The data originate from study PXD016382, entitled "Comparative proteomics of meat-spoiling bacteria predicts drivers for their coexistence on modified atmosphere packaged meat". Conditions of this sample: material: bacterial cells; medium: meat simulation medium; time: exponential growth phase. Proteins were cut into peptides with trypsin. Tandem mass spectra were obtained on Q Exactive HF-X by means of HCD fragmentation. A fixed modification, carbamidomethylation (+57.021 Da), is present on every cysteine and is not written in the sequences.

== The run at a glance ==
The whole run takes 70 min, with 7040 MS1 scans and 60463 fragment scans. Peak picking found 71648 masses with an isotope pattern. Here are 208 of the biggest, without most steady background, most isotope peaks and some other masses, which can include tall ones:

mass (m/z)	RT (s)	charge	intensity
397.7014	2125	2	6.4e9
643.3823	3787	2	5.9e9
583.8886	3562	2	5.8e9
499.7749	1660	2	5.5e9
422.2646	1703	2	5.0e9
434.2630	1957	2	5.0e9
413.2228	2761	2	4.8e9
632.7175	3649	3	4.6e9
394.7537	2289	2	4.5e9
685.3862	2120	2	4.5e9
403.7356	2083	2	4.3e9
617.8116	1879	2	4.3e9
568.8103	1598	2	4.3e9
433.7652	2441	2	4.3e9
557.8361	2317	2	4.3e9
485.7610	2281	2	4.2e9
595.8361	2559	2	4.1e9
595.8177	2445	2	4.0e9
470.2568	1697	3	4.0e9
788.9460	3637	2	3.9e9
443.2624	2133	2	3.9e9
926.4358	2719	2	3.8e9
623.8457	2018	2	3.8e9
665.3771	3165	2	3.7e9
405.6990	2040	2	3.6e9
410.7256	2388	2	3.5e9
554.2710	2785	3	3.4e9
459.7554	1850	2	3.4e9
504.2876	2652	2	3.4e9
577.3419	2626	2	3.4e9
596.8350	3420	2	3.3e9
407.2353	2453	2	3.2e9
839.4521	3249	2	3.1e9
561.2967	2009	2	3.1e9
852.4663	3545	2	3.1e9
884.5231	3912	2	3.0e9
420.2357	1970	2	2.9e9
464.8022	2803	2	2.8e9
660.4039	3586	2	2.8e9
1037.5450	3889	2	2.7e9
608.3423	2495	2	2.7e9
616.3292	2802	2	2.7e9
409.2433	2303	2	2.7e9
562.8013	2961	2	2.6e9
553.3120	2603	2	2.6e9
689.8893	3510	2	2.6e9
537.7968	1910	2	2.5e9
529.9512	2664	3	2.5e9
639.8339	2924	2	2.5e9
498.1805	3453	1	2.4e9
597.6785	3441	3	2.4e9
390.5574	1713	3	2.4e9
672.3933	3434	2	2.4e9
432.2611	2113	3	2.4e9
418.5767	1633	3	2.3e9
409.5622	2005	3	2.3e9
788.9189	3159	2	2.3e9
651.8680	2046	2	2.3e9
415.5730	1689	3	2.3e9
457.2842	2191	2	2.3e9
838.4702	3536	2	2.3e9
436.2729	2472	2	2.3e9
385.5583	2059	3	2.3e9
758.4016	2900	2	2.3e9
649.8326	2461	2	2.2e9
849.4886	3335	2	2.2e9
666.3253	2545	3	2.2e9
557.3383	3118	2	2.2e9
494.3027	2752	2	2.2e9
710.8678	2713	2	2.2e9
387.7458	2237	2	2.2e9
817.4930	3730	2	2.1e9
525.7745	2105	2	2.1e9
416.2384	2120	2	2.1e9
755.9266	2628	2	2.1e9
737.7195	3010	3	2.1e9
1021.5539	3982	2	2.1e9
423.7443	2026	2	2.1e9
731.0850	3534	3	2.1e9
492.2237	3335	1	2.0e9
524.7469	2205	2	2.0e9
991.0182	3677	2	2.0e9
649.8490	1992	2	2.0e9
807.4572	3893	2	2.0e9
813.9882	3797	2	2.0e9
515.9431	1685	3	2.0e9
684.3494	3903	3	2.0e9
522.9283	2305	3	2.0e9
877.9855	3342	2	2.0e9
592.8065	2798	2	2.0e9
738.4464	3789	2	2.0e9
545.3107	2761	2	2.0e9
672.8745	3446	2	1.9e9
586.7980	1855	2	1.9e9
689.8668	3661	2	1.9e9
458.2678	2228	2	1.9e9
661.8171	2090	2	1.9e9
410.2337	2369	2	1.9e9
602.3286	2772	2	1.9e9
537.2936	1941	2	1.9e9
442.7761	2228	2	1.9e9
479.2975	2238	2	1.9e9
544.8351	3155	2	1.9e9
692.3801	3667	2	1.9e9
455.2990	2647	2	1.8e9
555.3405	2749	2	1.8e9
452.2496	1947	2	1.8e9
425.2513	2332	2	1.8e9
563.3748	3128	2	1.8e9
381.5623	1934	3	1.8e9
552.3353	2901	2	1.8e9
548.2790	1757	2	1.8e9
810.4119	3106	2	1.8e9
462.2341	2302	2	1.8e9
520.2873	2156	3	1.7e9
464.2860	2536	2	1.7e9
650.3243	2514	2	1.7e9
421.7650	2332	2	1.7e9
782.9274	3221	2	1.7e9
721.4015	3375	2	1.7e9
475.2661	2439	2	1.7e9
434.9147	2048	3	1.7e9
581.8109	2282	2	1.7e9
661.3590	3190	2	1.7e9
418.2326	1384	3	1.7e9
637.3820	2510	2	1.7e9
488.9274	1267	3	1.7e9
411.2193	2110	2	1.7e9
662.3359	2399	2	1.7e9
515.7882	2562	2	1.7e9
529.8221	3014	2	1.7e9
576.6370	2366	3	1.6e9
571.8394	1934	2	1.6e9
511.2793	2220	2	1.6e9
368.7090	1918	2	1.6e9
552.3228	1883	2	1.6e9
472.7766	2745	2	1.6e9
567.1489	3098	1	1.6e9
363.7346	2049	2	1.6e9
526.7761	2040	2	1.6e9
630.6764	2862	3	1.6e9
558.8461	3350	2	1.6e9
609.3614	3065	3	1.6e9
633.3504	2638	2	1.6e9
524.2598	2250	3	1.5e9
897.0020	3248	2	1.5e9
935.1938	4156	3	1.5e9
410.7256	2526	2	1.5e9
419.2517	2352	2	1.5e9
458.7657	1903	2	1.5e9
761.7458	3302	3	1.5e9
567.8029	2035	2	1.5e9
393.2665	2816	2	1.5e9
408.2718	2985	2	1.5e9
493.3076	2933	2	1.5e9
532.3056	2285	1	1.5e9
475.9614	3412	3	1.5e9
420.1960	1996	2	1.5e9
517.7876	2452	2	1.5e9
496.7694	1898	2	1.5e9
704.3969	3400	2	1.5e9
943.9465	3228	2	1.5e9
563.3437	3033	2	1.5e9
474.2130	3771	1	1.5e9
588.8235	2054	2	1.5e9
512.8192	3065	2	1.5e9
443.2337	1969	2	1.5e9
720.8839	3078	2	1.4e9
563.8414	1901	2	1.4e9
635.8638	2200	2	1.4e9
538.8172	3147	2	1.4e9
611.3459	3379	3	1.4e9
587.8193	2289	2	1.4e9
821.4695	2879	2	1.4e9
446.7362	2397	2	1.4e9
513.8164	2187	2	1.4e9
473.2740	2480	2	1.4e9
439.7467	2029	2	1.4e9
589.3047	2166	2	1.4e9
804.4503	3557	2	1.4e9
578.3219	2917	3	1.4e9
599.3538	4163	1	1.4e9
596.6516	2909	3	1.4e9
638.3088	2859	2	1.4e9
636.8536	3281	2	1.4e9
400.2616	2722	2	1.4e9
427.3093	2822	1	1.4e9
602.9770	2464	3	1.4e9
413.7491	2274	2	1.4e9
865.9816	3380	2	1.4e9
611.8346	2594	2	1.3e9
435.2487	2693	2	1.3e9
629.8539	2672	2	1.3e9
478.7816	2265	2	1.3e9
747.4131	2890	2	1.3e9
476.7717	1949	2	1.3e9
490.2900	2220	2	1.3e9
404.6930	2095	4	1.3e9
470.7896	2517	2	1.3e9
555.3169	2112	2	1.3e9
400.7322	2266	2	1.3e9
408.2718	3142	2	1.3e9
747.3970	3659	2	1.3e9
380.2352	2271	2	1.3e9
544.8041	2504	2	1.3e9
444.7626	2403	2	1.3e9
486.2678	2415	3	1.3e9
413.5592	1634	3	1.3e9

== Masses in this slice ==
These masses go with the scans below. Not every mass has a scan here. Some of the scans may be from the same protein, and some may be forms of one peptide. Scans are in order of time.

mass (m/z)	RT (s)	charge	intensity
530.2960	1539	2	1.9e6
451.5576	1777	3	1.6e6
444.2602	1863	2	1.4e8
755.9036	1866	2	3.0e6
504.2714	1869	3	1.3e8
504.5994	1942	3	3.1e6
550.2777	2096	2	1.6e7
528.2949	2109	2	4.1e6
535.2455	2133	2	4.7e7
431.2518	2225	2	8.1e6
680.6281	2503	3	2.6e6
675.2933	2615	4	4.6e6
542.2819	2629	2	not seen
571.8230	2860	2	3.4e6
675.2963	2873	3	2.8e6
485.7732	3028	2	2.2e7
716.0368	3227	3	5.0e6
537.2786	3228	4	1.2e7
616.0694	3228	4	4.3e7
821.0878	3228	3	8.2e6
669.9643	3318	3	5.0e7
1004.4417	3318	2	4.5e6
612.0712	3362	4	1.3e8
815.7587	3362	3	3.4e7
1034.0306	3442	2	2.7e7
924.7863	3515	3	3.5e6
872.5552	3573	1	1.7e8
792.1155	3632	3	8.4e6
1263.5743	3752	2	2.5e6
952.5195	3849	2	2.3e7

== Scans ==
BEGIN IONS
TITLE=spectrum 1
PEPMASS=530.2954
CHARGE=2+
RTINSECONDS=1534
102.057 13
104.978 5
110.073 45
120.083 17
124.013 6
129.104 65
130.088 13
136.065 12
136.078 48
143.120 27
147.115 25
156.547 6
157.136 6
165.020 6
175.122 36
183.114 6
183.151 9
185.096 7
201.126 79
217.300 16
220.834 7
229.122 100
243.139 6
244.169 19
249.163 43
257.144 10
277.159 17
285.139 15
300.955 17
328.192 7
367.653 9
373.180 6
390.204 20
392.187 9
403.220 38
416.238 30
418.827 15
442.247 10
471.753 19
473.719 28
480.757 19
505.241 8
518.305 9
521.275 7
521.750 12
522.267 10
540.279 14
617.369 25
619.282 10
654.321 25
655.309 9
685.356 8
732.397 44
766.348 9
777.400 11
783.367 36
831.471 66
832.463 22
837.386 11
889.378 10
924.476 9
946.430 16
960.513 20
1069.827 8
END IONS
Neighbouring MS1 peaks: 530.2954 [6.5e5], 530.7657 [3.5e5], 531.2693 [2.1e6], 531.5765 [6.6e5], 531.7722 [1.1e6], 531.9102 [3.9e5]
Annotation: 147.115 y1 +K; 390.204 y3 +NE; 518.305 y4 +K; 617.369 y5 +V; 732.397 y6 +D; 831.471 y7 +V; 416.238 y7^2; 960.513 y8 +E; 480.757 y8^2; 229.122 b2 +VE; 328.192 b3 +V; 129.104 y1-18; 130.088 y1-17; 373.180 y3-17; 471.753 y8-18^2; 201.126 a2; 102.057 imm. E
What it could be: {"VEVDVKNEK": "99%"}
Protein: Threonine--tRNA ligase (thrS, A0A2X0S0J4)
Probable co-eluting peptide: LYENHPMR, 2+, precursor 530.26. Ions: 175.122 y1; 277.159 b2; 403.220 y3; 540.279 y4; 654.321 y5; 783.367 y6; 946.430 y7

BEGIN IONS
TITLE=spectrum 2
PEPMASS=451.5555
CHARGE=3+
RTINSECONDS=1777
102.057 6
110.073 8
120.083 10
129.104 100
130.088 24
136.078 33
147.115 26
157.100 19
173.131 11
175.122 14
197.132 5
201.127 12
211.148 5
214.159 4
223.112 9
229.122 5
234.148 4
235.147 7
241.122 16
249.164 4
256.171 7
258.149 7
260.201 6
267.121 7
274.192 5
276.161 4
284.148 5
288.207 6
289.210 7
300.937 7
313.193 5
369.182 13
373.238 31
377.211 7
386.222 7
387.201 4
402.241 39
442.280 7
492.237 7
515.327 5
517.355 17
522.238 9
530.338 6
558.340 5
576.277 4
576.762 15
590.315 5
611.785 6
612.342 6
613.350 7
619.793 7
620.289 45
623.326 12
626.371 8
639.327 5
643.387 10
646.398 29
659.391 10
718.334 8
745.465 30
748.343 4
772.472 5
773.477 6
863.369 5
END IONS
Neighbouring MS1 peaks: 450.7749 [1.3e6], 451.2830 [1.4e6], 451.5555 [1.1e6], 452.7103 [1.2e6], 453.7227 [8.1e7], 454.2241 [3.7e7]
Annotation: 147.115 y1 +K; 276.161 y2 +E; 377.211 y3 +T; 492.237 y4 +N[+0.9840]; 718.334 y6 +PE; 576.762 y9^2 +YRD; 620.289 y10^2 +S; 201.127 b2 +LS; 129.104 y1-18; 130.088 y1-17; 258.149 y2-18; 611.785 y10-17^2; 173.131 a2; 522.238 SYRD internal; 102.057 imm. E; 136.078 imm. Y
What it could be: {"LSYRDPEN[+0.9840]TEK": "99%"}
Protein: Threonine--tRNA ligase (thrS, A0A2X0S0J4)

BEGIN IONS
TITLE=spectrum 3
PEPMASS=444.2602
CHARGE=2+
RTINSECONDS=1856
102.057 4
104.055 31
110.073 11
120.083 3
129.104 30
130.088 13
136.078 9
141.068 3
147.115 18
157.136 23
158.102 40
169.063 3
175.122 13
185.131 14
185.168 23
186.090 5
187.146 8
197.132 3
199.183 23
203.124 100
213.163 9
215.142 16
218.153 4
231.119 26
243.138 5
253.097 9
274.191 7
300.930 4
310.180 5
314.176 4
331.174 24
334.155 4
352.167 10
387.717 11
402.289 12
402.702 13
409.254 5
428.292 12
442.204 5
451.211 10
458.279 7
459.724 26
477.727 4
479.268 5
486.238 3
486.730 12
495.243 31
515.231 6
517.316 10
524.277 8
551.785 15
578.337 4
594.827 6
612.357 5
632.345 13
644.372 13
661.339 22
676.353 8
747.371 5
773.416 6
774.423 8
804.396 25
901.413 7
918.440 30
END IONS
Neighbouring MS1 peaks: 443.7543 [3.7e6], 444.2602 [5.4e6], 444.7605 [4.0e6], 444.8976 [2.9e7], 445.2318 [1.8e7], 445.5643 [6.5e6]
Annotation: 147.115 y1 +K; 310.180 y2 +Y; 409.254 y3 +V; 524.277 y4 +D; 661.339 y5 +H; 331.174 y5^2; 774.423 y6 +L; 387.717 y6^2; 479.268 b4; 578.337 b5 +V; 129.104 y1-18; 130.088 y1-17; 199.183 a2; 110.073 imm. H; 136.078 imm. Y
What it could be: {"LLHDVYK": "99%"}
Protein: Threonine--tRNA ligase (thrS, A0A2X0S0J4)
Probable co-eluting peptide: MVIANGDDDKVR, 3+, precursor 444.90. Ions: 175.122 y1; 231.119 b2; 274.191 y2; 402.289 y3; 517.316 y4; 632.345 y5; 747.371 y6; 804.396 y7; 918.440 y8

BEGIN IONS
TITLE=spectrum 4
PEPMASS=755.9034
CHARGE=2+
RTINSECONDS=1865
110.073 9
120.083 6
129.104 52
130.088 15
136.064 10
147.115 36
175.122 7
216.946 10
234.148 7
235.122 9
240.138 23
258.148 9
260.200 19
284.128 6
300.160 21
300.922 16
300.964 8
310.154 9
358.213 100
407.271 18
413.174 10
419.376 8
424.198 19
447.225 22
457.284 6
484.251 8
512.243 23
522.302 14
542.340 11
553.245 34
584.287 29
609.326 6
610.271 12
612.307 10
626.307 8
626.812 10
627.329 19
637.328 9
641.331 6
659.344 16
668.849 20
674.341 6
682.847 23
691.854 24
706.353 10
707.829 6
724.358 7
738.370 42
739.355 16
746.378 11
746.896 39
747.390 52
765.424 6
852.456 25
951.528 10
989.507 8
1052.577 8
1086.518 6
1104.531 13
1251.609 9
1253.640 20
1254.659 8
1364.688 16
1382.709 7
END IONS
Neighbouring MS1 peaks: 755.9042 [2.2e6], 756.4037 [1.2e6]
Annotation: 147.115 y1 +K; 260.200 y2 +I; 407.271 y3 +F; 522.302 y4 +D; 637.328 y5 +D; 765.424 y6 +K; 852.456 y7 +S; 951.528 y8 +V; 1052.577 y9 +T; 627.329 y11^2 +SN; 1382.709 y12 +E; 691.854 y12^2; 258.148 b2 +KE; 659.344 b6; 746.378 b7 +S; 989.507 b9 +KD; 1104.531 b10 +D; 1251.609 b11 +F; 626.307 b11^2; 1364.688 b12 +I; 682.847 b12^2; 129.104 y1-18; 130.088 y1-17; 240.138 b2-18; 641.331 b6-18; 1086.518 b10-18; 674.341 b12-17^2; 746.896 precursor-18^2; 747.390 precursor-17^2; 120.083 imm. F; 626.812 b11^2 iso1
What it could be: {"KESNTVSKDDFIK": "99%"}
Protein: Threonine--tRNA ligase (thrS, A0A2X0S0J4)

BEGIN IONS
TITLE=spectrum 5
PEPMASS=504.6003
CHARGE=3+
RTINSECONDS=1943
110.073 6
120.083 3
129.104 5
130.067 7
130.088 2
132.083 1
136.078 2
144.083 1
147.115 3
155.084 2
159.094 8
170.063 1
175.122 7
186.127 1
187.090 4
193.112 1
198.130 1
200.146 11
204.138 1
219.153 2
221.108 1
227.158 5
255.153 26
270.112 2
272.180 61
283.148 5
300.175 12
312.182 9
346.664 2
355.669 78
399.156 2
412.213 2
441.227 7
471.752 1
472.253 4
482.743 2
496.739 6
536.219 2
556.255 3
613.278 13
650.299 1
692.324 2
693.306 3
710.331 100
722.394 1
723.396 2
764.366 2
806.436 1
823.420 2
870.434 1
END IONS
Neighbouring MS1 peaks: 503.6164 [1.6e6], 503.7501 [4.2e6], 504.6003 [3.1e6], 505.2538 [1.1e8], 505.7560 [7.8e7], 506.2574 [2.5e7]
Annotation: none
What it could be: none found

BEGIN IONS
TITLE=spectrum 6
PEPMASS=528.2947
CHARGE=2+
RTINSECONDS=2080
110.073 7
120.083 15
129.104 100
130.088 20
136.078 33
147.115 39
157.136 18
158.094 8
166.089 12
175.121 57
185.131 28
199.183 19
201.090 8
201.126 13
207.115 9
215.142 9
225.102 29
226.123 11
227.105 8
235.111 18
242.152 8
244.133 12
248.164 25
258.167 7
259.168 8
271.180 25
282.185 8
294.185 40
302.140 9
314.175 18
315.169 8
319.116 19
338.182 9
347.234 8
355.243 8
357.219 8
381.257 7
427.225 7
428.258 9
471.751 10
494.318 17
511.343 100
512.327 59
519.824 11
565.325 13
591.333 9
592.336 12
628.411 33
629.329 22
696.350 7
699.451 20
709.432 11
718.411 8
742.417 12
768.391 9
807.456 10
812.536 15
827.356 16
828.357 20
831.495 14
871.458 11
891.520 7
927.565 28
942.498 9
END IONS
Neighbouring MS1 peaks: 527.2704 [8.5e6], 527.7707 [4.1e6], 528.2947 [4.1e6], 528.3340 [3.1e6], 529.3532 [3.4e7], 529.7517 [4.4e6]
Annotation: 175.121 y1 +R; 629.329 y5; 315.169 y5^2; 742.417 y6 +L; 871.458 y7 +E; 942.498 y8 +A; 471.751 y8^2; 185.131 b2 +IA; 314.175 b3 +E; 158.094 y1-17; 565.325 y5-64; 807.456 y7-64; 427.225 y7-18^2; 157.136 a2; 110.073 imm. H
What it could be: {"IAELGLM[+15.9949]HR": "99%"}
Protein: Threonine--tRNA ligase (thrS, A0A2X0S0J4)
Probable co-eluting peptide: KDIAPALVTK, 2+, precursor 528.33. Ions: 147.115 y1; 244.133 b2; 248.164 y2; 347.234 y3; 357.219 b3; 428.258 b4; 628.411 y6; 699.451 y7; 709.432 b7; 812.536 y8; 927.565 y9

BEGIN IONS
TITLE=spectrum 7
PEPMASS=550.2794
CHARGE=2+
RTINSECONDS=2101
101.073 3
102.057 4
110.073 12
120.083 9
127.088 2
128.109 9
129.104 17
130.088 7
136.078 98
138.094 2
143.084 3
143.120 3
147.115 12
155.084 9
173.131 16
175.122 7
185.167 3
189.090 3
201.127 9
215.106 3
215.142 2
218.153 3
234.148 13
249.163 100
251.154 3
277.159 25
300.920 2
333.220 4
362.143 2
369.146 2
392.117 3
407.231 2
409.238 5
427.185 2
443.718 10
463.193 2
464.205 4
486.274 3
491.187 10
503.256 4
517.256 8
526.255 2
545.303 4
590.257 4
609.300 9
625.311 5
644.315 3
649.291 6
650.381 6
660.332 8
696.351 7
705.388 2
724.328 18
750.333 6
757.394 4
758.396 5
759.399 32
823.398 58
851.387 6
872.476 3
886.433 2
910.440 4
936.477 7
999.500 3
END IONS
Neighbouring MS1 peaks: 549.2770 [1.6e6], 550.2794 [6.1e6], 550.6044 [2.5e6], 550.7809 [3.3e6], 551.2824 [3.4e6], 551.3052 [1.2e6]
Annotation: 147.115 y1 +K; 234.148 y2 +S; 333.220 y3 +V; 609.300 y5 +M[+15.9949]E; 724.328 y6 +D; 823.398 y7 +V; 936.477 y8 +I; 277.159 b2 +YI; 129.104 y1-18; 130.088 y1-17; 545.303 y5-64; 660.332 y6-64; 759.399 y7-64; 249.163 a2; 215.106 VD internal; 362.143 VDM[+15.9949] internal; 392.117 DM[+15.9949]E internal; 463.193 M[+15.9949]EVS internal; 491.187 VDM[+15.9949]E internal; 102.057 imm. E; 136.078 imm. Y
What it could be: {"YIVDM[+15.9949]EVSK": "99%"}
Protein: Threonine--tRNA ligase (thrS, A0A2X0S0J4)

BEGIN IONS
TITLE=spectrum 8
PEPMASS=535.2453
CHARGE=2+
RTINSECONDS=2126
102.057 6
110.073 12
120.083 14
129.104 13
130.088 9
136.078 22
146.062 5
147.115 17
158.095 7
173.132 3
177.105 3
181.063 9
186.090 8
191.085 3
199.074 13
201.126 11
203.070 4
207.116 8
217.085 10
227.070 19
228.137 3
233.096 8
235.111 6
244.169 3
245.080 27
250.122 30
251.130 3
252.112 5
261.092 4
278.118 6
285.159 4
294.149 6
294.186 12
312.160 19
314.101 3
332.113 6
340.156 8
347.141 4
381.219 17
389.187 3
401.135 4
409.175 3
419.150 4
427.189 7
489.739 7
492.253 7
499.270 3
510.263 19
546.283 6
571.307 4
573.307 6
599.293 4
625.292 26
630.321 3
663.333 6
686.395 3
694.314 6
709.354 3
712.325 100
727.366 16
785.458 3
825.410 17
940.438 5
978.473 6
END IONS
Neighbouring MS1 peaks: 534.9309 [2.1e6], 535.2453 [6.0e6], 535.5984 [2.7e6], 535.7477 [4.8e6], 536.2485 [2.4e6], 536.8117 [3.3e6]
Annotation: 147.115 y1 +K; 294.186 y2 +F; 381.219 y3 +S; 510.263 y4 +E; 625.292 y5 +D; 712.325 y6 +S; 825.410 y7 +I; 940.438 y8 +D; 245.080 b2 +ED; 129.104 y1-18; 130.088 y1-17; 492.253 y4-18; 694.314 y6-18; 227.070 b2-18; 340.156 b3-18; 427.189 b4-18; 102.057 a1; 217.085 a2; 173.132 IS-28 internal; 201.126 IS internal; 203.070 SD internal; 207.116 SF-28 internal; 235.111 SF internal; 314.101 SDE-18 internal; 332.113 SDE internal; 419.150 SDES internal; 120.083 imm. F
What it could be: {"EDISDESFK": "99%"}
Protein: Threonine--tRNA ligase (thrS, A0A2X0S0J4)

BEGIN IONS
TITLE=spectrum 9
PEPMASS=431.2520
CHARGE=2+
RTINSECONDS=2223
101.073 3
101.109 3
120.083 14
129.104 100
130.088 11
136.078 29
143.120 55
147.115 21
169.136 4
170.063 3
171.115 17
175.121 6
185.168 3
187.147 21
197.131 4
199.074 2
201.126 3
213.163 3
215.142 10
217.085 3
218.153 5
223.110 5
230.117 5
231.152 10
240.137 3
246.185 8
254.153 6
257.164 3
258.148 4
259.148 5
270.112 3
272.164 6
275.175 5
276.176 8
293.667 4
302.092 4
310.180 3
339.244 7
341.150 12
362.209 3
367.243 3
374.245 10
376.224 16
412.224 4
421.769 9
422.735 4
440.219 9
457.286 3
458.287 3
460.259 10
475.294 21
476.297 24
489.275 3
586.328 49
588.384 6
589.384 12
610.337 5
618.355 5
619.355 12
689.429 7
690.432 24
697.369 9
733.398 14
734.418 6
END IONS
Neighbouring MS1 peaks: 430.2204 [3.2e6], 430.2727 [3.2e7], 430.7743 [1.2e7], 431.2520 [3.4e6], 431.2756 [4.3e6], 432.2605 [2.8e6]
Annotation: 147.115 y1 +K; 246.185 y2 +V; 374.245 y4 +GA; 489.275 y5 +D; 586.328 y6 +P; 293.667 y6^2; 733.398 y7 +F; 276.176 b2 +KF; 129.104 y1-18; 130.088 y1-17; 259.148 b2-17; 101.109 a1; 422.735 precursor-17^2; 270.112 PDG internal; 341.150 PDGA internal; 440.219 PDGAV internal; 120.083 imm. F
What it could be: {"KFPDGAVK": "99%"}
Protein: Threonine--tRNA ligase (thrS, A0A2X0S0J4)

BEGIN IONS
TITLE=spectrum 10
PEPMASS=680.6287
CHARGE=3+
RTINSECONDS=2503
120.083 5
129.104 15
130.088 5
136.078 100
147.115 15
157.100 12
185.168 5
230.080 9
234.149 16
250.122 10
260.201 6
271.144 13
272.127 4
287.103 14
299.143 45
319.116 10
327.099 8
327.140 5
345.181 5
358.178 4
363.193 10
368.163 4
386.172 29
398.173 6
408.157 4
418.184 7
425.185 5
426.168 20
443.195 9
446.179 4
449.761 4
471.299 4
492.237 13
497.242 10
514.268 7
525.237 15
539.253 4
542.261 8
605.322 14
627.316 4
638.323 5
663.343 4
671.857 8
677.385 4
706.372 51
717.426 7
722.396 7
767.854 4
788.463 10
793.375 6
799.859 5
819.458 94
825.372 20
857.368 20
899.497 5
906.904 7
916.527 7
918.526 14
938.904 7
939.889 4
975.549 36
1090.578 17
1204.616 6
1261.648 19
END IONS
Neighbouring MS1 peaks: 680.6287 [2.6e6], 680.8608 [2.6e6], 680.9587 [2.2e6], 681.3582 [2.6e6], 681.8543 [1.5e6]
Annotation: 147.115 y1 +K; 260.201 y2 +L; 627.316 y10^2; 799.859 y13^2 +DDD; 857.368 y14^2 +D; 938.904 y15^2 +Y; 327.140 b2 +YY; 129.104 y1-18; 130.088 y1-17; 767.854 y13-64^2; 825.372 y14-64^2; 906.904 y15-64^2; 299.143 a2; 271.144 AQA internal; 418.184 AQAM[+15.9949] internal; 136.078 imm. Y
What it could be: {"YYDDDDM[+15.9949]WDKAQAM[+15.9949]LK": "90%"}
Protein: Threonine--tRNA ligase (thrS, A0A2X0S0J4)

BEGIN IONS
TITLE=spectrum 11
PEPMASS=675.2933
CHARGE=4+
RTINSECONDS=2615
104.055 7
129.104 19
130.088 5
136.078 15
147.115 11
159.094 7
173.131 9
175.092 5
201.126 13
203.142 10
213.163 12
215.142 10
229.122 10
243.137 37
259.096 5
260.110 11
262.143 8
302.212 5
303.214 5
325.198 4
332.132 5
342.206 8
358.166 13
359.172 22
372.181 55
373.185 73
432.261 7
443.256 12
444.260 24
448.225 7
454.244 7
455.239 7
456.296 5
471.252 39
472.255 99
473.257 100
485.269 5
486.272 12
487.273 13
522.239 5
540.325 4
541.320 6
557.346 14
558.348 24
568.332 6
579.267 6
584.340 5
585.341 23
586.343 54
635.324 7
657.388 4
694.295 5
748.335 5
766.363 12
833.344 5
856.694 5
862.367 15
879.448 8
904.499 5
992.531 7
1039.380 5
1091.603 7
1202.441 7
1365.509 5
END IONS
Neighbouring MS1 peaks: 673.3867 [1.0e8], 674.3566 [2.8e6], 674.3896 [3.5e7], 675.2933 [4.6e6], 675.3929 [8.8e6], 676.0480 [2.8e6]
Annotation: 147.115 y1 +K; 262.143 y2 +D; 448.225 y3 +W; 579.267 y4 +M; 694.295 y5 +D; 1039.380 y8 +DDD; 1202.441 y9 +Y; 1365.509 y10 +Y; 833.344 y19^3; 862.367 y20^3 +S; 201.126 b2 +LS; 635.324 b5 +YRD; 129.104 y1-18; 130.088 y1-17; 173.131 a2; 104.055 imm. M; 136.078 imm. Y; 159.094 imm. W
What it could be: {"LSYRDPENTEKYYDDDDMWDK": "90%"}
Protein: Threonine--tRNA ligase (thrS, A0A2X0S0J4)

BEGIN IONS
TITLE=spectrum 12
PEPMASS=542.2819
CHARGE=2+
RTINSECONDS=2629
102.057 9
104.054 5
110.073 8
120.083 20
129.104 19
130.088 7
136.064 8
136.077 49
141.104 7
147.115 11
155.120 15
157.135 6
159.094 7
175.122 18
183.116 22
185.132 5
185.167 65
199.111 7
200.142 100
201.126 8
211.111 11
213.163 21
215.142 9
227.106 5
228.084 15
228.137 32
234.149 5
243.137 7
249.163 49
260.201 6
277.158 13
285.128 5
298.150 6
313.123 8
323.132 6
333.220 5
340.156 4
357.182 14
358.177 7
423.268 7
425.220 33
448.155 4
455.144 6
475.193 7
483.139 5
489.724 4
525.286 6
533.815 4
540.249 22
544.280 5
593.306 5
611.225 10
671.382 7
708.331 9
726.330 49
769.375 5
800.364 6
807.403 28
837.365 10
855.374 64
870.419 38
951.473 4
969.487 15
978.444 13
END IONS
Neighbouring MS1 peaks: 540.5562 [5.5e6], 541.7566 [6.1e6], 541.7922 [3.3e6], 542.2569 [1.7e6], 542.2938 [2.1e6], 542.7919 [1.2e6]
Relative to scan 7, the neutral mass is about 16.00 Da lighter. Recurring here: that scan's b2, y1, y2 and y3. Moved by the same mass: scan 7's y5 to 593.306, y6 to 708.331, y7 to 807.403.
Annotation: 147.115 y1 +K; 234.149 y2 +S; 333.220 y3 +V; 593.306 y5 +ME; 708.331 y6 +D; 807.403 y7 +V; 277.158 b2 +YI; 129.104 y1-18; 130.088 y1-17; 249.163 a2; 102.057 imm. E; 104.054 imm. M; 136.077 imm. Y
What it could be: {"YIVDMEVSK": "99%"}
Protein: Threonine--tRNA ligase (thrS, A0A2X0S0J4)

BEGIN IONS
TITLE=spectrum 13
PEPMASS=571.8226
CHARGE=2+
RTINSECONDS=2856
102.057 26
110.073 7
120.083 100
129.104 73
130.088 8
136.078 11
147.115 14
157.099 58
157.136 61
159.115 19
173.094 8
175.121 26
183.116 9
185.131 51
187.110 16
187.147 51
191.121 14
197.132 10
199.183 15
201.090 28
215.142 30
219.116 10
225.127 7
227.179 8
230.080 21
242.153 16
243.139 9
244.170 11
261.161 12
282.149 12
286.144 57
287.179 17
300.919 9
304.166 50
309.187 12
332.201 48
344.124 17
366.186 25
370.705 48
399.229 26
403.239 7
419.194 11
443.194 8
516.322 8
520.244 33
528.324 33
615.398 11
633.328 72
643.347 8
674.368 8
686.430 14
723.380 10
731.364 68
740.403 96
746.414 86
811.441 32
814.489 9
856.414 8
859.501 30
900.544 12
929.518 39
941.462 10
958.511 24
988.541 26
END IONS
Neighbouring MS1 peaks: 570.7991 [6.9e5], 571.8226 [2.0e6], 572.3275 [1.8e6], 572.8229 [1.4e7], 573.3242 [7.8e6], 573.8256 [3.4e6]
Annotation: 147.115 y1 +K; 261.161 y2 +N; 528.324 y5 +GPL; 643.347 y6 +D; 740.403 y7 +P; 370.705 y7^2; 811.441 y8 +A; 958.511 y9 +F; 185.131 b2 +AL; 332.201 b3 +F; 403.239 b4 +A; 129.104 y1-18; 130.088 y1-17; 723.380 y7-17; 157.136 a2; 120.083 imm. F
What it could be: {"ALFAPDGPLNK": "99%"}
Protein: L-lactate permease (lctP, A0A2X0QCT8)
Probable co-eluting peptide: GVEIILTDER, 2+, precursor 572.82. Ions: 157.099 b2; 175.121 y1; 286.144 b3; 304.166 y2; 399.229 b4; 419.194 y3; 520.244 y4; 633.328 y5; 746.414 y6; 859.501 y7; 988.541 y8

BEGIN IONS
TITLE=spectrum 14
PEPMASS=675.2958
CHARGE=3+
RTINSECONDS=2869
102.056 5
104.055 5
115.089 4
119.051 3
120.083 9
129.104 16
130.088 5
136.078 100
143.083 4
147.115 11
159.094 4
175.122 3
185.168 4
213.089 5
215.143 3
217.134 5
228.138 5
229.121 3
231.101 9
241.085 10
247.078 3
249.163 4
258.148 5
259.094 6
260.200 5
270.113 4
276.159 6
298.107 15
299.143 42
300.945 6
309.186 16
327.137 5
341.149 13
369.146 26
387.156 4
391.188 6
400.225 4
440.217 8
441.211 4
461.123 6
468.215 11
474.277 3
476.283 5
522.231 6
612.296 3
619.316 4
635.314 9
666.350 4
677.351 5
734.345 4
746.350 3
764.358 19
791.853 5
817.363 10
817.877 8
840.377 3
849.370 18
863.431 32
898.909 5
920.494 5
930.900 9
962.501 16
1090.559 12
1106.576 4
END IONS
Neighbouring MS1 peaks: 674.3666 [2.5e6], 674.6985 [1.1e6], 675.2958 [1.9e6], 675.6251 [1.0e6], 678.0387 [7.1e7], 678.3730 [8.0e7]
Relative to scan 10, this peptide measures about 16.00 Da lighter. Shared peaks include scan 10's b2, y1 and y2. Moved by the same mass, divided by the ion's charge: that scan's y10^2 to 619.316, y13^2 to 791.853, y14^2 to 849.370, y15^2 to 930.900.
Annotation: 147.115 y1 +K; 260.200 y2 +L; 920.494 y8; 1106.576 y9 +W; 619.316 y10^2 +M; 734.345 y12^2 +DD; 791.853 y13^2 +D; 849.370 y14^2 +D; 930.900 y15^2 +Y; 327.137 b2 +YY; 129.104 y1-18; 130.088 y1-17; 840.377 y14-18^2; 898.909 y15-64^2; 299.143 a2; 461.123 DDDD internal; 104.055 imm. M; 136.078 imm. Y; 159.094 imm. W
What it could be: {"YYDDDDMWDKAQAM[+15.9949]LK": "99%"}
Protein: Threonine--tRNA ligase (thrS, A0A2X0S0J4)
Probable co-eluting peptide: EEGAVVELMDEK, 2+, precursor 674.83. Ions: 259.094 b2; 276.159 y2; 387.156 b4; 391.188 y3; 522.231 y4; 635.314 y5; 764.358 y6; 863.431 y7; 962.501 y8; 1090.559 y10

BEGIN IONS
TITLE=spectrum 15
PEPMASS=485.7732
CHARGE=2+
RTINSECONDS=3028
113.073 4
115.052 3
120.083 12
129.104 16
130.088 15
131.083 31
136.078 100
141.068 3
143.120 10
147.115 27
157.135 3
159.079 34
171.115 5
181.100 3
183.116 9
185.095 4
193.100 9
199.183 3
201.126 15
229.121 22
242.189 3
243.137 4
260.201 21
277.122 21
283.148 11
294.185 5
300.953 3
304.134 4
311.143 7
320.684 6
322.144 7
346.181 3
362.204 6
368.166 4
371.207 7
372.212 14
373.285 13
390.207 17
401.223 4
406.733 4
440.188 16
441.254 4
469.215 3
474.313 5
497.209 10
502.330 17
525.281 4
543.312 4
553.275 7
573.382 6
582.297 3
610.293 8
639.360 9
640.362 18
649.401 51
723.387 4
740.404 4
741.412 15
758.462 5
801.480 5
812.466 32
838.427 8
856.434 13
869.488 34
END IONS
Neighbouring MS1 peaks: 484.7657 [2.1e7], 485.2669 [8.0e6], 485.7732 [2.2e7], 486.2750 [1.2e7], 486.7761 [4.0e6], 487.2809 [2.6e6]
Annotation: 147.115 y1 +K; 260.201 y2 +I; 373.285 y3 +I; 502.330 y4 +E; 649.401 y5 +F; 812.466 y6 +Y; 406.733 y6^2; 869.488 y7 +G; 159.079 b2 +TG; 322.144 b3 +Y; 469.215 b4 +F; 129.104 y1-18; 130.088 y1-17; 242.189 y2-18; 141.068 b2-18; 304.134 b3-18; 131.083 a2; 243.137 EI internal; 277.122 FE internal; 283.148 YF-28 internal; 311.143 YF internal; 368.166 GYF internal; 390.207 FEI internal; 440.188 YFE internal; 497.209 GYFE internal; 553.275 YFEI internal; 120.083 imm. F; 136.078 imm. Y
What it could be: {"TGYFEIIK": "99%"}
Protein: L-lactate permease (lctP, A0A2X0QCT8)

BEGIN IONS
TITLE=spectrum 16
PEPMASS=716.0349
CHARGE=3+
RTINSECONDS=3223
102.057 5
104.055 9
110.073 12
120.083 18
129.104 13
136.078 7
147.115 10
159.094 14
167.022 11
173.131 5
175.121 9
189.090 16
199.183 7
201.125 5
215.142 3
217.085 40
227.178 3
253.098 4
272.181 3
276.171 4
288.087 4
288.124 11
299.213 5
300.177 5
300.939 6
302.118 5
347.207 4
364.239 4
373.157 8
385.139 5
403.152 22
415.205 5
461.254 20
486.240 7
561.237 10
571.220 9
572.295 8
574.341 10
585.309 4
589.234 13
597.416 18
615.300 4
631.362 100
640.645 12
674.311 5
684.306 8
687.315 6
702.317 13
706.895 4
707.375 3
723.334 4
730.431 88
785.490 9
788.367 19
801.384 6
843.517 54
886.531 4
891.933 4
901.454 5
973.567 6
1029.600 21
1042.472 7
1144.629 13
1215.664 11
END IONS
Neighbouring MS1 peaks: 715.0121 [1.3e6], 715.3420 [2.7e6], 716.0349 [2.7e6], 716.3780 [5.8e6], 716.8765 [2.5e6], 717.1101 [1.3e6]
Annotation: 175.121 y1 +R; 572.295 y4 +YSF; 687.315 y5 +D; 788.367 y6 +T; 901.454 y7 +I; 891.933 y14^2; 640.645 y15^3 +H; 227.178 b2 +LL; 364.239 b3 +H; 461.254 b4-18; 199.183 a2; 110.073 imm. H; 120.083 imm. F; 136.078 imm. Y
What it could be: {"LLHDVYKDFNITDYSFR": "90%"}
Protein: Threonine--tRNA ligase (thrS, A0A2X0S0J4)

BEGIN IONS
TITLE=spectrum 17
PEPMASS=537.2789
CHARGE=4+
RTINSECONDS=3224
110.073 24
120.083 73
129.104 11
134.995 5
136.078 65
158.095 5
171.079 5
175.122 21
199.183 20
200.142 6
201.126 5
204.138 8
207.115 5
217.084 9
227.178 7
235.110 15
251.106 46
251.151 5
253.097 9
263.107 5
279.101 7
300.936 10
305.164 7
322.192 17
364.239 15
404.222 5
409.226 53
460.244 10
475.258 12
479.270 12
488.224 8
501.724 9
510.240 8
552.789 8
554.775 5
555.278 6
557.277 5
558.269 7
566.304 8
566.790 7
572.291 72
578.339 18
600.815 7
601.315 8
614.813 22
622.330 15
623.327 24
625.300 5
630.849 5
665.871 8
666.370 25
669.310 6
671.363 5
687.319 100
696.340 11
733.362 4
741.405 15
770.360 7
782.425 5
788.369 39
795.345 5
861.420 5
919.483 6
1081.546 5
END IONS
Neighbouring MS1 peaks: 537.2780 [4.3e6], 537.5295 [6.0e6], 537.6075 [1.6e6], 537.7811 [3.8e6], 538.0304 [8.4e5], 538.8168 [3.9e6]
The same neutral mass as scan 16, at another charge and at about the same time. Shared peaks include that scan's b2, b3, y1, y4, y5 and y6.
Annotation: 175.122 y1 +R; 322.192 y2 +F; 409.226 y3 +S; 572.291 y4 +Y; 687.319 y5 +D; 788.369 y6 +T; 227.178 b2 +LL; 364.239 b3 +H; 479.270 b4 +D; 578.339 b5 +V; 741.405 b6 +Y; 566.304 b9^2 +KDF; 623.327 b10^2 +N; 158.095 y1-17; 305.164 y2-17; 669.310 y5-18; 770.360 y6-18; 614.813 b10-17^2; 199.183 a2; 207.115 SF-28 internal; 217.084 TD internal; 235.110 SF internal; 251.106 YS internal; 253.097 HD internal; 263.107 DF internal; 279.101 DY internal; 110.073 imm. H; 120.083 imm. F; 136.078 imm. Y
What it could be: {"LLHDVYKDFNITDYSFR": "99%"}
Protein: Threonine--tRNA ligase (thrS, A0A2X0S0J4)

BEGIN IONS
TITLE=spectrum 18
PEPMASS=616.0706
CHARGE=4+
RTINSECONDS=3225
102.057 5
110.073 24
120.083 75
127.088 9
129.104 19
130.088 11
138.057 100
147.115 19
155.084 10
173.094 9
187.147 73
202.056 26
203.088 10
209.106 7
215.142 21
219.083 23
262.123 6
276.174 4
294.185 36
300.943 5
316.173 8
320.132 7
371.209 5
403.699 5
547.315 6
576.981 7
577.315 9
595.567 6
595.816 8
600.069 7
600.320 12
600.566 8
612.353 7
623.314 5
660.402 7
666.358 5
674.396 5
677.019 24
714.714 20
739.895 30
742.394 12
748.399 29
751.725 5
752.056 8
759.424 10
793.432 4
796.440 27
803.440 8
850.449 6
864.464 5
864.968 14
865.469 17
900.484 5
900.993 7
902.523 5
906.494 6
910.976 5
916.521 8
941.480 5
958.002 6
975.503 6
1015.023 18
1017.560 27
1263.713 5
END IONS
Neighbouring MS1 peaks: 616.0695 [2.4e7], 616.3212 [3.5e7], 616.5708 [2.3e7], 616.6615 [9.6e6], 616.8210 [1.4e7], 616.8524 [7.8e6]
Annotation: 147.115 y1 +K; 294.185 y2 +F; 623.314 y5 +AEE; 864.464 y7 +QI; 666.358 y11^2; 739.895 y12^2 +F; 796.440 y13^2 +I; 864.968 y14^2 +H; 576.981 y14^3; 900.484 y15^2 +A; 958.002 y16^2 +D; 1015.023 y17^2 +N; 677.019 y17^3; 714.714 y18^3 +L; 748.399 y19^3 +T; 219.083 b2 +AM[+15.9949]; 320.132 b3 +T; 129.104 y1-18; 130.088 y1-17; 276.174 y2-18; 155.084 b2-64; 910.976 b16-18^2; 600.069 precursor-64^4; 187.147 TL-28 internal; 209.106 AH internal; 215.142 TL internal; 102.057 imm. E; 110.073 imm. H; 120.083 imm. F; 577.315 y14^3 iso1; 600.320 precursor-64^4 iso1; 600.566 precursor-64^4 iso2; 865.469 y14^2 iso1; 900.993 y15^2 iso1
What it could be: {"AM[+15.9949]TLNDAHIFVRPDQIAEEFK": "99%"}
Protein: Threonine--tRNA ligase (thrS, A0A2X0S0J4)

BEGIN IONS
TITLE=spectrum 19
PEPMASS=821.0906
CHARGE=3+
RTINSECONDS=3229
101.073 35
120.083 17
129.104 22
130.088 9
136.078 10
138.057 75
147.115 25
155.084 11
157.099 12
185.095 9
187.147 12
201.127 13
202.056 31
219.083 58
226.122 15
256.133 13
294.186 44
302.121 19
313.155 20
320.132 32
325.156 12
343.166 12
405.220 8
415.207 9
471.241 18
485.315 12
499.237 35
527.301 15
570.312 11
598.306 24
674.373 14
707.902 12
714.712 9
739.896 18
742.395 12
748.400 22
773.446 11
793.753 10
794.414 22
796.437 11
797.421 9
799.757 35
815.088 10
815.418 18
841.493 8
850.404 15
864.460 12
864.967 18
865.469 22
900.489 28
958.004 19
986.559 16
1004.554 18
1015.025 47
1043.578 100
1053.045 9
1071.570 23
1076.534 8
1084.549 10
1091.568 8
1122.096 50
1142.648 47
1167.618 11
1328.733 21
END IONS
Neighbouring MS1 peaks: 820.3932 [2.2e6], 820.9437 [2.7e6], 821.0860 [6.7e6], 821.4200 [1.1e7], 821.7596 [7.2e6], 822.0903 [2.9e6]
The same neutral mass as scan 18, in a different charge state and at about the same time. Recurring here: scan 18's y12^2, y13^2, y14^2, y15^2, y16^2, y17^2, y18^3 and y19^3.
Annotation: 147.115 y1 +K; 294.186 y2 +F; 864.460 y7; 1076.534 y9 +PD; 739.896 y12^2 +FVR; 796.437 y13^2 +I; 864.967 y14^2 +H; 900.489 y15^2 +A; 958.004 y16^2 +D; 1015.025 y17^2 +N; 1071.570 y18^2 +L; 714.712 y18^3; 1122.096 y19^2 +T; 748.400 y19^3; 219.083 b2 +AM[+15.9949]; 320.132 b3 +T; 1084.549 b19^2; 129.104 y1-18; 130.088 y1-17; 405.220 y3-18; 155.084 b2-64; 256.133 b3-64; 302.121 b3-18; 415.207 b4-18; 799.757 precursor-64^3; 815.088 precursor-18^3; 815.418 precursor-17^3; 343.166 LND internal; 101.073 imm. Q; 120.083 imm. F; 865.469 y14^2 iso1
What it could be: {"AM[+15.9949]TLNDAHIFVRPDQIAEEFK": "99%"}
Protein: Threonine--tRNA ligase (thrS, A0A2X0S0J4)
Probable co-eluting peptide: SPQWVGGGVVFGPTPR, 2+, precursor 820.94. Ions: 185.095 b2; 313.155 b3; 499.237 b4; 527.301 y5; 598.306 b5; 674.373 y6; 773.446 y7; 986.559 y10; 1043.578 y11; 1142.648 y12; 1328.733 y13

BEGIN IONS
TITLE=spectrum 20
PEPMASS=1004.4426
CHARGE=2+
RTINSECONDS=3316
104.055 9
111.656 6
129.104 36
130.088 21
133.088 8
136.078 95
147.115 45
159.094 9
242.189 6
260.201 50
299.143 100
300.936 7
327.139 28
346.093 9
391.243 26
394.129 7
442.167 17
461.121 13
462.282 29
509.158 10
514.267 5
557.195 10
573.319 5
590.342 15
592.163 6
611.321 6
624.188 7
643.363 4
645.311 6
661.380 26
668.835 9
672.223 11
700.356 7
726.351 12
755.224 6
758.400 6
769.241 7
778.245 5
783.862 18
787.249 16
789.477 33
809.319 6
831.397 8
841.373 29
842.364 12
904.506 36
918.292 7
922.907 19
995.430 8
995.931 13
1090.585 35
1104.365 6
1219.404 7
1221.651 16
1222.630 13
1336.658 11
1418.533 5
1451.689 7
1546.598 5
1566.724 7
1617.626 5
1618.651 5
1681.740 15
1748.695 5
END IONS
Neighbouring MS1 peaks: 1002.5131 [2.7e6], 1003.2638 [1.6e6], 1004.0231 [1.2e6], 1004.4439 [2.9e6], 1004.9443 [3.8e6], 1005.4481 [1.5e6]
Compared with scan 14, this peptide measures about 15.99 Da lighter. Shared peaks include that scan's b2, y1 and y2. Moved by the same mass, divided by the ion's charge: that scan's y8 to 904.506, y9 to 1090.585, y10^2 to 611.321, y12^2 to 726.351, y13^2 to 783.862.
Annotation: 147.115 y1 +K; 260.201 y2 +L; 391.243 y3 +M; 462.282 y4 +A; 590.342 y5 +Q; 661.380 y6 +A; 789.477 y7 +K; 904.506 y8 +D; 1090.585 y9 +W; 611.321 y10^2 +M; 1336.658 y11 +D; 668.835 y11^2; 1451.689 y12 +D; 726.351 y12^2; 1566.724 y13 +D; 783.862 y13^2; 1681.740 y14 +D; 841.373 y14^2; 922.907 y15^2 +Y; 327.139 b2 +YY; 442.167 b3 +D; 557.195 b4 +D; 672.223 b5 +D; 787.249 b6 +D; 918.292 b7 +M; 1104.365 b8 +W; 1219.404 b9 +D; 1418.533 b11 +KA; 1546.598 b12 +Q; 1617.626 b13 +A; 809.319 b13^2; 1748.695 b14 +M; 129.104 y1-18; 130.088 y1-17; 242.189 y2-18; 573.319 y5-17; 769.241 b6-18; 299.143 a2; 995.430 precursor-18^2; 995.931 precursor-17^2; 346.093 DDD internal; 394.129 YDD internal; 461.121 DDDD internal; 509.158 YDDD internal; 104.055 imm. M; 136.078 imm. Y; 159.094 imm. W
What it could be: {"YYDDDDMWDKAQAMLK": "99%"}
Protein: Threonine--tRNA ligase (thrS, A0A2X0S0J4)

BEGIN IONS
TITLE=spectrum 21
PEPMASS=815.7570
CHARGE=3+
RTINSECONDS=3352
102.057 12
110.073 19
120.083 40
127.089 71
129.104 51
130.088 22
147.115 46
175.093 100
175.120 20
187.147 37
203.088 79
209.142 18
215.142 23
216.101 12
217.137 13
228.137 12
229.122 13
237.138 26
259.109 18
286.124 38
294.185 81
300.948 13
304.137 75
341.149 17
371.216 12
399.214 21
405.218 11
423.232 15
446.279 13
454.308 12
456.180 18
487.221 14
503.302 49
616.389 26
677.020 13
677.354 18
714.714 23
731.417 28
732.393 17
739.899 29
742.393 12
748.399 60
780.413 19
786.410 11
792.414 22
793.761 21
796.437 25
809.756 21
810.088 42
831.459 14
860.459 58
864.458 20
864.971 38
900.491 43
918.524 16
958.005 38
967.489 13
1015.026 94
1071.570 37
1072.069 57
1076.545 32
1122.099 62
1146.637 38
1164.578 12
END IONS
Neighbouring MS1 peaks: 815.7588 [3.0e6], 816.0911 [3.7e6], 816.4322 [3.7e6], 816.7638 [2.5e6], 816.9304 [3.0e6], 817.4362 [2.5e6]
Against scan 19, the neutral mass is about 16.00 Da lighter. Recurring here: scan 19's y14^2, y15^2, y16^2, y17^2, y18^2, y18^3, y19^2 and y19^3. Shifted by that mass: that scan's b2 to 203.088, b3 to 304.137.
Annotation: 147.115 y1 +K; 294.185 y2 +F; 423.232 y3 +E; 864.458 y7; 1076.545 y9 +PD; 739.899 y12^2 +FVR; 796.437 y13^2 +I; 864.971 y14^2 +H; 900.491 y15^2 +A; 958.005 y16^2 +D; 1015.026 y17^2 +N; 1071.570 y18^2 +L; 714.714 y18^3; 1122.099 y19^2 +T; 748.399 y19^3; 203.088 b2 +AM; 304.137 b3 +T; 967.489 b9; 129.104 y1-18; 130.088 y1-17; 405.218 y3-18; 286.124 b3-18; 399.214 b4-18; 175.093 a2; 809.756 precursor-18^3; 810.088 precursor-17^3; 187.147 TL-28 internal; 215.142 TL internal; 228.137 LN internal; 341.149 PDQ internal; 102.057 imm. E; 110.073 imm. H; 120.083 imm. F; 1072.069 y18^2 iso1
What it could be: {"AMTLNDAHIFVRPDQIAEEFK": "99%"}
Protein: Threonine--tRNA ligase (thrS, A0A2X0S0J4)
Probable co-eluting peptide: HVVGLEGANSAEIDPETKHPIIALLPDQNGVEDLGGTLR, 5+, precursor 815.84. Ions: 237.138 b2; 446.279 y4; 503.302 y5; 616.389 y6; 731.417 y7; 860.459 y8; 1164.578 b12

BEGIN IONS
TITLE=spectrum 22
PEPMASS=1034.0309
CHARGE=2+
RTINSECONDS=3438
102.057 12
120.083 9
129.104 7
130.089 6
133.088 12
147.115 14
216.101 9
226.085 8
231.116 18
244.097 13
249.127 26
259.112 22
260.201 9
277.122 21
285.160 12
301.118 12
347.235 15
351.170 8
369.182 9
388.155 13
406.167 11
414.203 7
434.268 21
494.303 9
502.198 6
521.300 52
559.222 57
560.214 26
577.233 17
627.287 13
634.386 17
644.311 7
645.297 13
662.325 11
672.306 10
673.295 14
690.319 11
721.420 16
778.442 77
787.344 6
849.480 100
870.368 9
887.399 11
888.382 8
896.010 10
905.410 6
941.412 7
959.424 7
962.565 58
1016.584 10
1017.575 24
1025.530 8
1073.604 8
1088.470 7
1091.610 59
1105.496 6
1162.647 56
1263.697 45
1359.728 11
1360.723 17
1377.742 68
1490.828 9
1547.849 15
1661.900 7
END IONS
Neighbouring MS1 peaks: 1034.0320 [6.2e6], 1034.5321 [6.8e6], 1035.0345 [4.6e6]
Annotation: 147.115 y1 +K; 260.201 y2 +L; 347.235 y3 +S; 434.268 y4 +S; 521.300 y5 +S; 634.386 y6 +I; 721.420 y7 +S; 778.442 y8 +G; 849.480 y9 +A; 962.565 y10 +I; 1091.610 y11 +E; 1162.647 y12 +A; 1263.697 y13 +T; 1377.742 y14 +N; 1490.828 y15 +L; 1547.849 y16 +G; 1661.900 y17 +N; 277.122 b2 +EF; 406.167 b3 +E; 577.233 b5 +NG; 690.319 b6 +L; 905.410 b8 +NT; 1105.496 b10 +AE; 129.104 y1-18; 130.089 y1-17; 1073.604 y11-18; 1359.728 y14-18; 1360.723 y14-17; 259.112 b2-18; 388.155 b3-18; 502.198 b4-18; 559.222 b5-18; 672.306 b6-18; 673.295 b6-17; 787.344 b7-17; 887.399 b8-18; 888.382 b8-17; 959.424 b9-17; 1088.470 b10-17; 102.057 a1; 249.127 a2; 662.325 a6; 216.101 NT internal; 226.085 EN-18 internal; 244.097 EN internal; 285.160 NGL internal; 301.118 ENG internal; 414.203 ENGL internal; 120.083 imm. F
What it could be: {"EFENGLNTAEIAGSISSSLK": "99%"}
Protein: Threonine--tRNA ligase (thrS, A0A2X0S0J4)

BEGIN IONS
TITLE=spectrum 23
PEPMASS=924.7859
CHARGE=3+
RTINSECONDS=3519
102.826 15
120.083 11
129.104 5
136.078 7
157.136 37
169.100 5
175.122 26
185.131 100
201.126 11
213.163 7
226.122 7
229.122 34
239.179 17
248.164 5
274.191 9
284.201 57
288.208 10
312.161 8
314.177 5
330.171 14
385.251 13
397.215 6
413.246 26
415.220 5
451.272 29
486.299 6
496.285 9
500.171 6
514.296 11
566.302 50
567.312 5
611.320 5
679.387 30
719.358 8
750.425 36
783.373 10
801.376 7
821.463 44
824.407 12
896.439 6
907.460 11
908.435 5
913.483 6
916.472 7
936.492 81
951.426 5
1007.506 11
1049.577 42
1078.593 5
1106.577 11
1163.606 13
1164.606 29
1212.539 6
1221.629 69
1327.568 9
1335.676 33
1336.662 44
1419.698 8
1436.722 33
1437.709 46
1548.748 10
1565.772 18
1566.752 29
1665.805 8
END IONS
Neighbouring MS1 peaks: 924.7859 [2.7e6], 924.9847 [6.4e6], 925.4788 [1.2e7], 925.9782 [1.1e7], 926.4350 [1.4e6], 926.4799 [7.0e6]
Annotation: 248.164 y2 +TK; 951.426 y7; 1212.539 y10 +GGF; 1327.568 y11 +D; 1007.506 b9; 1106.577 b10 +V; 1163.606 b11 +G; 129.104 y1-18; 120.083 imm. F; 136.078 imm. Y; 1164.606 b11 iso1
What it could be: {"RLYPDASFGVGPAIDGGFYYDFDTK picked at isotope +1": "80%", "other": "20%"}
Protein: Threonine--tRNA ligase (thrS, A0A2X0S0J4), if the peptide is right

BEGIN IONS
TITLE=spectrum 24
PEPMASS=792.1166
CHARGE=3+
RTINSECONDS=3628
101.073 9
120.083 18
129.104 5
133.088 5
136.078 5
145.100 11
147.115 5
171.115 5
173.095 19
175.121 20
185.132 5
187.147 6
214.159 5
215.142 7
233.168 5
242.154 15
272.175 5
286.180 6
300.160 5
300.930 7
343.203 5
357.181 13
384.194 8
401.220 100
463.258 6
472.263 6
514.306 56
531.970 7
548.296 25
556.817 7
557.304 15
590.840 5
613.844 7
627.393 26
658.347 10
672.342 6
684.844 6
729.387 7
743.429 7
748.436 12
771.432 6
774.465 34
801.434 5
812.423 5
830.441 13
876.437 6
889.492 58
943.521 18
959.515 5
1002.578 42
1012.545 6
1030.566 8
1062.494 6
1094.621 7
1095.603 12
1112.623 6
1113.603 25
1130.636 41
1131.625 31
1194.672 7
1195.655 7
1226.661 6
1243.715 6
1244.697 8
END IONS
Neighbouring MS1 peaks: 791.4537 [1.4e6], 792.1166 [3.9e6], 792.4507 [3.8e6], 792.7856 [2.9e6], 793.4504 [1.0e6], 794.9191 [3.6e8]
Annotation: 175.121 y1 +R; 401.220 y3 +PE; 514.306 y4 +L; 627.393 y5 +L; 774.465 y6 +F; 889.492 y7 +D; 1002.578 y8 +L; 1130.636 y9 +Q; 1243.715 y10 +I; 173.095 b2 +TA; 286.180 b3 +I; 343.203 b4 +G; 729.387 b7 +KEE; 830.441 b8 +T; 943.521 b9 +L; 472.263 b9^2; 1030.566 b10 +S; 1244.697 b12 +TI; 743.429 b14^2 +QL; 384.194 y3-17; 1112.623 y9-18; 1113.603 y9-17; 556.817 y9-18^2; 812.423 b8-18; 463.258 b9-18^2; 1012.545 b10-18; 557.304 b11-18^2; 613.844 b12-18^2; 145.100 a2; 171.115 IG internal; 185.132 AI internal; 187.147 TL-28 internal; 214.159 IQ-28 internal; 215.142 TL internal; 242.154 IQ internal; 357.181 QLD internal; 101.073 imm. Q; 120.083 imm. F
What it could be: {"TAIGKEETLSTIQLDFLLPER": "90%"}
Protein: Threonine--tRNA ligase (thrS, A0A2X0S0J4)

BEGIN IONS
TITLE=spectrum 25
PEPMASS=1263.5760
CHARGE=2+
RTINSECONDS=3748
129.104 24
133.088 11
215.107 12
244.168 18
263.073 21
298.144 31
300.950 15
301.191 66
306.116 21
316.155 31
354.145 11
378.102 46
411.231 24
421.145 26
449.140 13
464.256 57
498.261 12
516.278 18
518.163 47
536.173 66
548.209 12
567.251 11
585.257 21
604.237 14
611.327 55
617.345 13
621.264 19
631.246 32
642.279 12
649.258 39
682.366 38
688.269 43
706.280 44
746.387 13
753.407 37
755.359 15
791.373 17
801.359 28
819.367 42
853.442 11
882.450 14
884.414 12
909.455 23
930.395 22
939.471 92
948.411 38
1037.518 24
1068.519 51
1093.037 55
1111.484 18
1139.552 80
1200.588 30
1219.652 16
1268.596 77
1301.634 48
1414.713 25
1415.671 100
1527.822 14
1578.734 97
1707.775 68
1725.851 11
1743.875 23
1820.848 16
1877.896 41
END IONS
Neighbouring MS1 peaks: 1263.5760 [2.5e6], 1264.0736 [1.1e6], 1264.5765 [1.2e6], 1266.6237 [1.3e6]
Annotation: 244.168 y2 +PK; 301.191 y3 +G; 464.256 y4 +Y; 611.327 y5 +F; 682.366 y6 +A; 753.407 y7 +A; 882.450 y8 +E; 939.471 y9 +G; 1068.519 y10 +E; 1139.552 y11 +A; 1268.596 y12 +E; 1415.671 y13 +F; 1578.734 y14 +Y; 1707.775 y15 +E; 1820.848 y16 +L; 1877.896 y17 +G; 306.116 b3 +SAM[+15.9949]; 421.145 b4 +D; 536.173 b5 +D; 649.258 b6 +L; 706.280 b7 +G; 819.367 b8 +L; 948.411 b9 +E; 1111.484 b10 +Y; 129.104 y1-18; 518.163 b5-18; 585.257 b6-64; 631.246 b6-18; 642.279 b7-64; 688.269 b7-18; 801.359 b8-18; 884.414 b9-64; 930.395 b9-18; 621.264 a6; 791.373 a8; 263.073 M[+15.9949]D internal; 378.102 M[+15.9949]DD internal; 449.140 AM[+15.9949]DD internal
What it could be: {"SAM[+15.9949]DDLGLEYFEAEGEAAFYGPK": "99%"}
Protein: Threonine--tRNA ligase (thrS, A0A2X0S0J4)

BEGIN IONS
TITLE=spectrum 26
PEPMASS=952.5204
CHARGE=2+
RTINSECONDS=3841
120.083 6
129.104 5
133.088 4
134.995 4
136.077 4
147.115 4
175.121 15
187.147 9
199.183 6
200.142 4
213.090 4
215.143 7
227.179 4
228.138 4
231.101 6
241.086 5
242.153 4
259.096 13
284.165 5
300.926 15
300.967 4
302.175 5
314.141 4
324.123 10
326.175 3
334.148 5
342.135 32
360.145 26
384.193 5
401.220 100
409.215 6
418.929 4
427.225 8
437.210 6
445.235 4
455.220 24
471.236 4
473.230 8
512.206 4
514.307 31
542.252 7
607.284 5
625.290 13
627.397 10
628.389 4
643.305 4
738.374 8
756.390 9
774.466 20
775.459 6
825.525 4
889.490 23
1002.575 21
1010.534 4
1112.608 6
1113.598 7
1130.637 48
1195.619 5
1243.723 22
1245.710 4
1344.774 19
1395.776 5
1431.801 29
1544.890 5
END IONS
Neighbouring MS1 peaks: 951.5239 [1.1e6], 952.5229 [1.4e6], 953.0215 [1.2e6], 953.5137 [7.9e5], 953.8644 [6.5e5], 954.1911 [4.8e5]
Compared with scan 24, this peptide measures about 470.30 Da lighter. The peaks in common include scan 24's y3, y4, y5, y6, y7, y8, y9 and y10. Moved by the same mass: scan 24's b8 to 360.145 (b3 here), b9 to 473.230 (b4 here).
Annotation: 175.121 y1 +R; 401.220 y3 +PE; 514.307 y4 +L; 627.397 y5 +L; 774.466 y6 +F; 889.490 y7 +D; 1002.575 y8 +L; 1130.637 y9 +Q; 1243.723 y10 +I; 1344.774 y11 +T; 1431.801 y12 +S; 1544.890 y13 +L; 259.096 b2 +EE; 360.145 b3 +T; 473.230 b4 +L; 384.193 y3-17; 241.086 b2-18; 342.135 b3-18; 455.220 b4-18; 542.252 b5-18; 643.305 b6-18; 756.390 b7-18; 231.101 a2; 445.235 a4; 187.147 TL-28 internal; 199.183 LL-28 internal; 215.143 TL internal; 227.179 LL internal; 242.153 IQ internal; 284.165 TLS-18 internal; 302.175 TLS internal; 120.083 imm. F
What it could be: {"EETLSTIQLDFLLPER": "99%"}
Protein: Threonine--tRNA ligase (thrS, A0A2X0S0J4)

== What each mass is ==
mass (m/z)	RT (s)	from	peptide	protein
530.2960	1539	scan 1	VEVDVKNEK	thrS
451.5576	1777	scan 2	LSYRDPEN[+0.9840]TEK	thrS
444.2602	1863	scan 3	LLHDVYK	thrS
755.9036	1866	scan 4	KESNTVSKDDFIK	thrS
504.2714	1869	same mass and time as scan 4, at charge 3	KESNTVSKDDFIK	thrS
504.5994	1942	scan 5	unlabelled	-
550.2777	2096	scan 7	YIVDM[+15.9949]EVSK	thrS
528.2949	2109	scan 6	IAELGLM[+15.9949]HR	thrS
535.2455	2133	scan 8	EDISDESFK	thrS
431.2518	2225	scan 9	KFPDGAVK	thrS
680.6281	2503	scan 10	YYDDDDM[+15.9949]WDKAQAM[+15.9949]LK	thrS
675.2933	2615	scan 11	LSYRDPENTEKYYDDDDMWDK	thrS
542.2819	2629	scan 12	YIVDMEVSK	thrS
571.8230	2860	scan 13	ALFAPDGPLNK	lctP
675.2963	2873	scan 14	YYDDDDMWDKAQAM[+15.9949]LK	thrS
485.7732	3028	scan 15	TGYFEIIK	lctP
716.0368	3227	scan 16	LLHDVYKDFNITDYSFR	thrS
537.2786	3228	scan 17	LLHDVYKDFNITDYSFR	thrS
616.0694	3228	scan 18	AM[+15.9949]TLNDAHIFVRPDQIAEEFK	thrS
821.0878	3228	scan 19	AM[+15.9949]TLNDAHIFVRPDQIAEEFK	thrS
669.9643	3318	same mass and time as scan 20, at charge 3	YYDDDDMWDKAQAMLK	thrS
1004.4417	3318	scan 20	YYDDDDMWDKAQAMLK	thrS
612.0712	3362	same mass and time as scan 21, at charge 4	AMTLNDAHIFVRPDQIAEEFK	thrS
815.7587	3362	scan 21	AMTLNDAHIFVRPDQIAEEFK	thrS
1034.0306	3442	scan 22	EFENGLNTAEIAGSISSSLK	thrS
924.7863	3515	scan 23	RLYPDASFGVGPAIDGGFYYDFDTK picked at isotope +1 (uncertain)	thrS, if the peptide is right
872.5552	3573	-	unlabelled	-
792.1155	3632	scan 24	TAIGKEETLSTIQLDFLLPER	thrS
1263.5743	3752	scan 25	SAM[+15.9949]DDLGLEYFEAEGEAAFYGPK	thrS
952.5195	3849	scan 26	EETLSTIQLDFLLPER	thrS

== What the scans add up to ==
- Scans 1, 2, 3, 4, 6, 7, 8, 9, 10, 11, 12, 14, 16, 17, 18, 19, 20, 21, 22, 24, 25 and 26: 16 peptides of Threonine--tRNA ligase (thrS, A0A2X0S0J4). These scans cover residues 4-31, 109-117, 277-285, 354-362, 377-397, 402-468, 475-495, 573-581 and 618-630 of its 640 residues. Scan 23 may belong here too.
- Scans 13 and 15: 2 peptides of L-lactate permease (lctP, A0A2X0QCT8). These scans cover residues 97-104 and 321-331 of its 545 residues.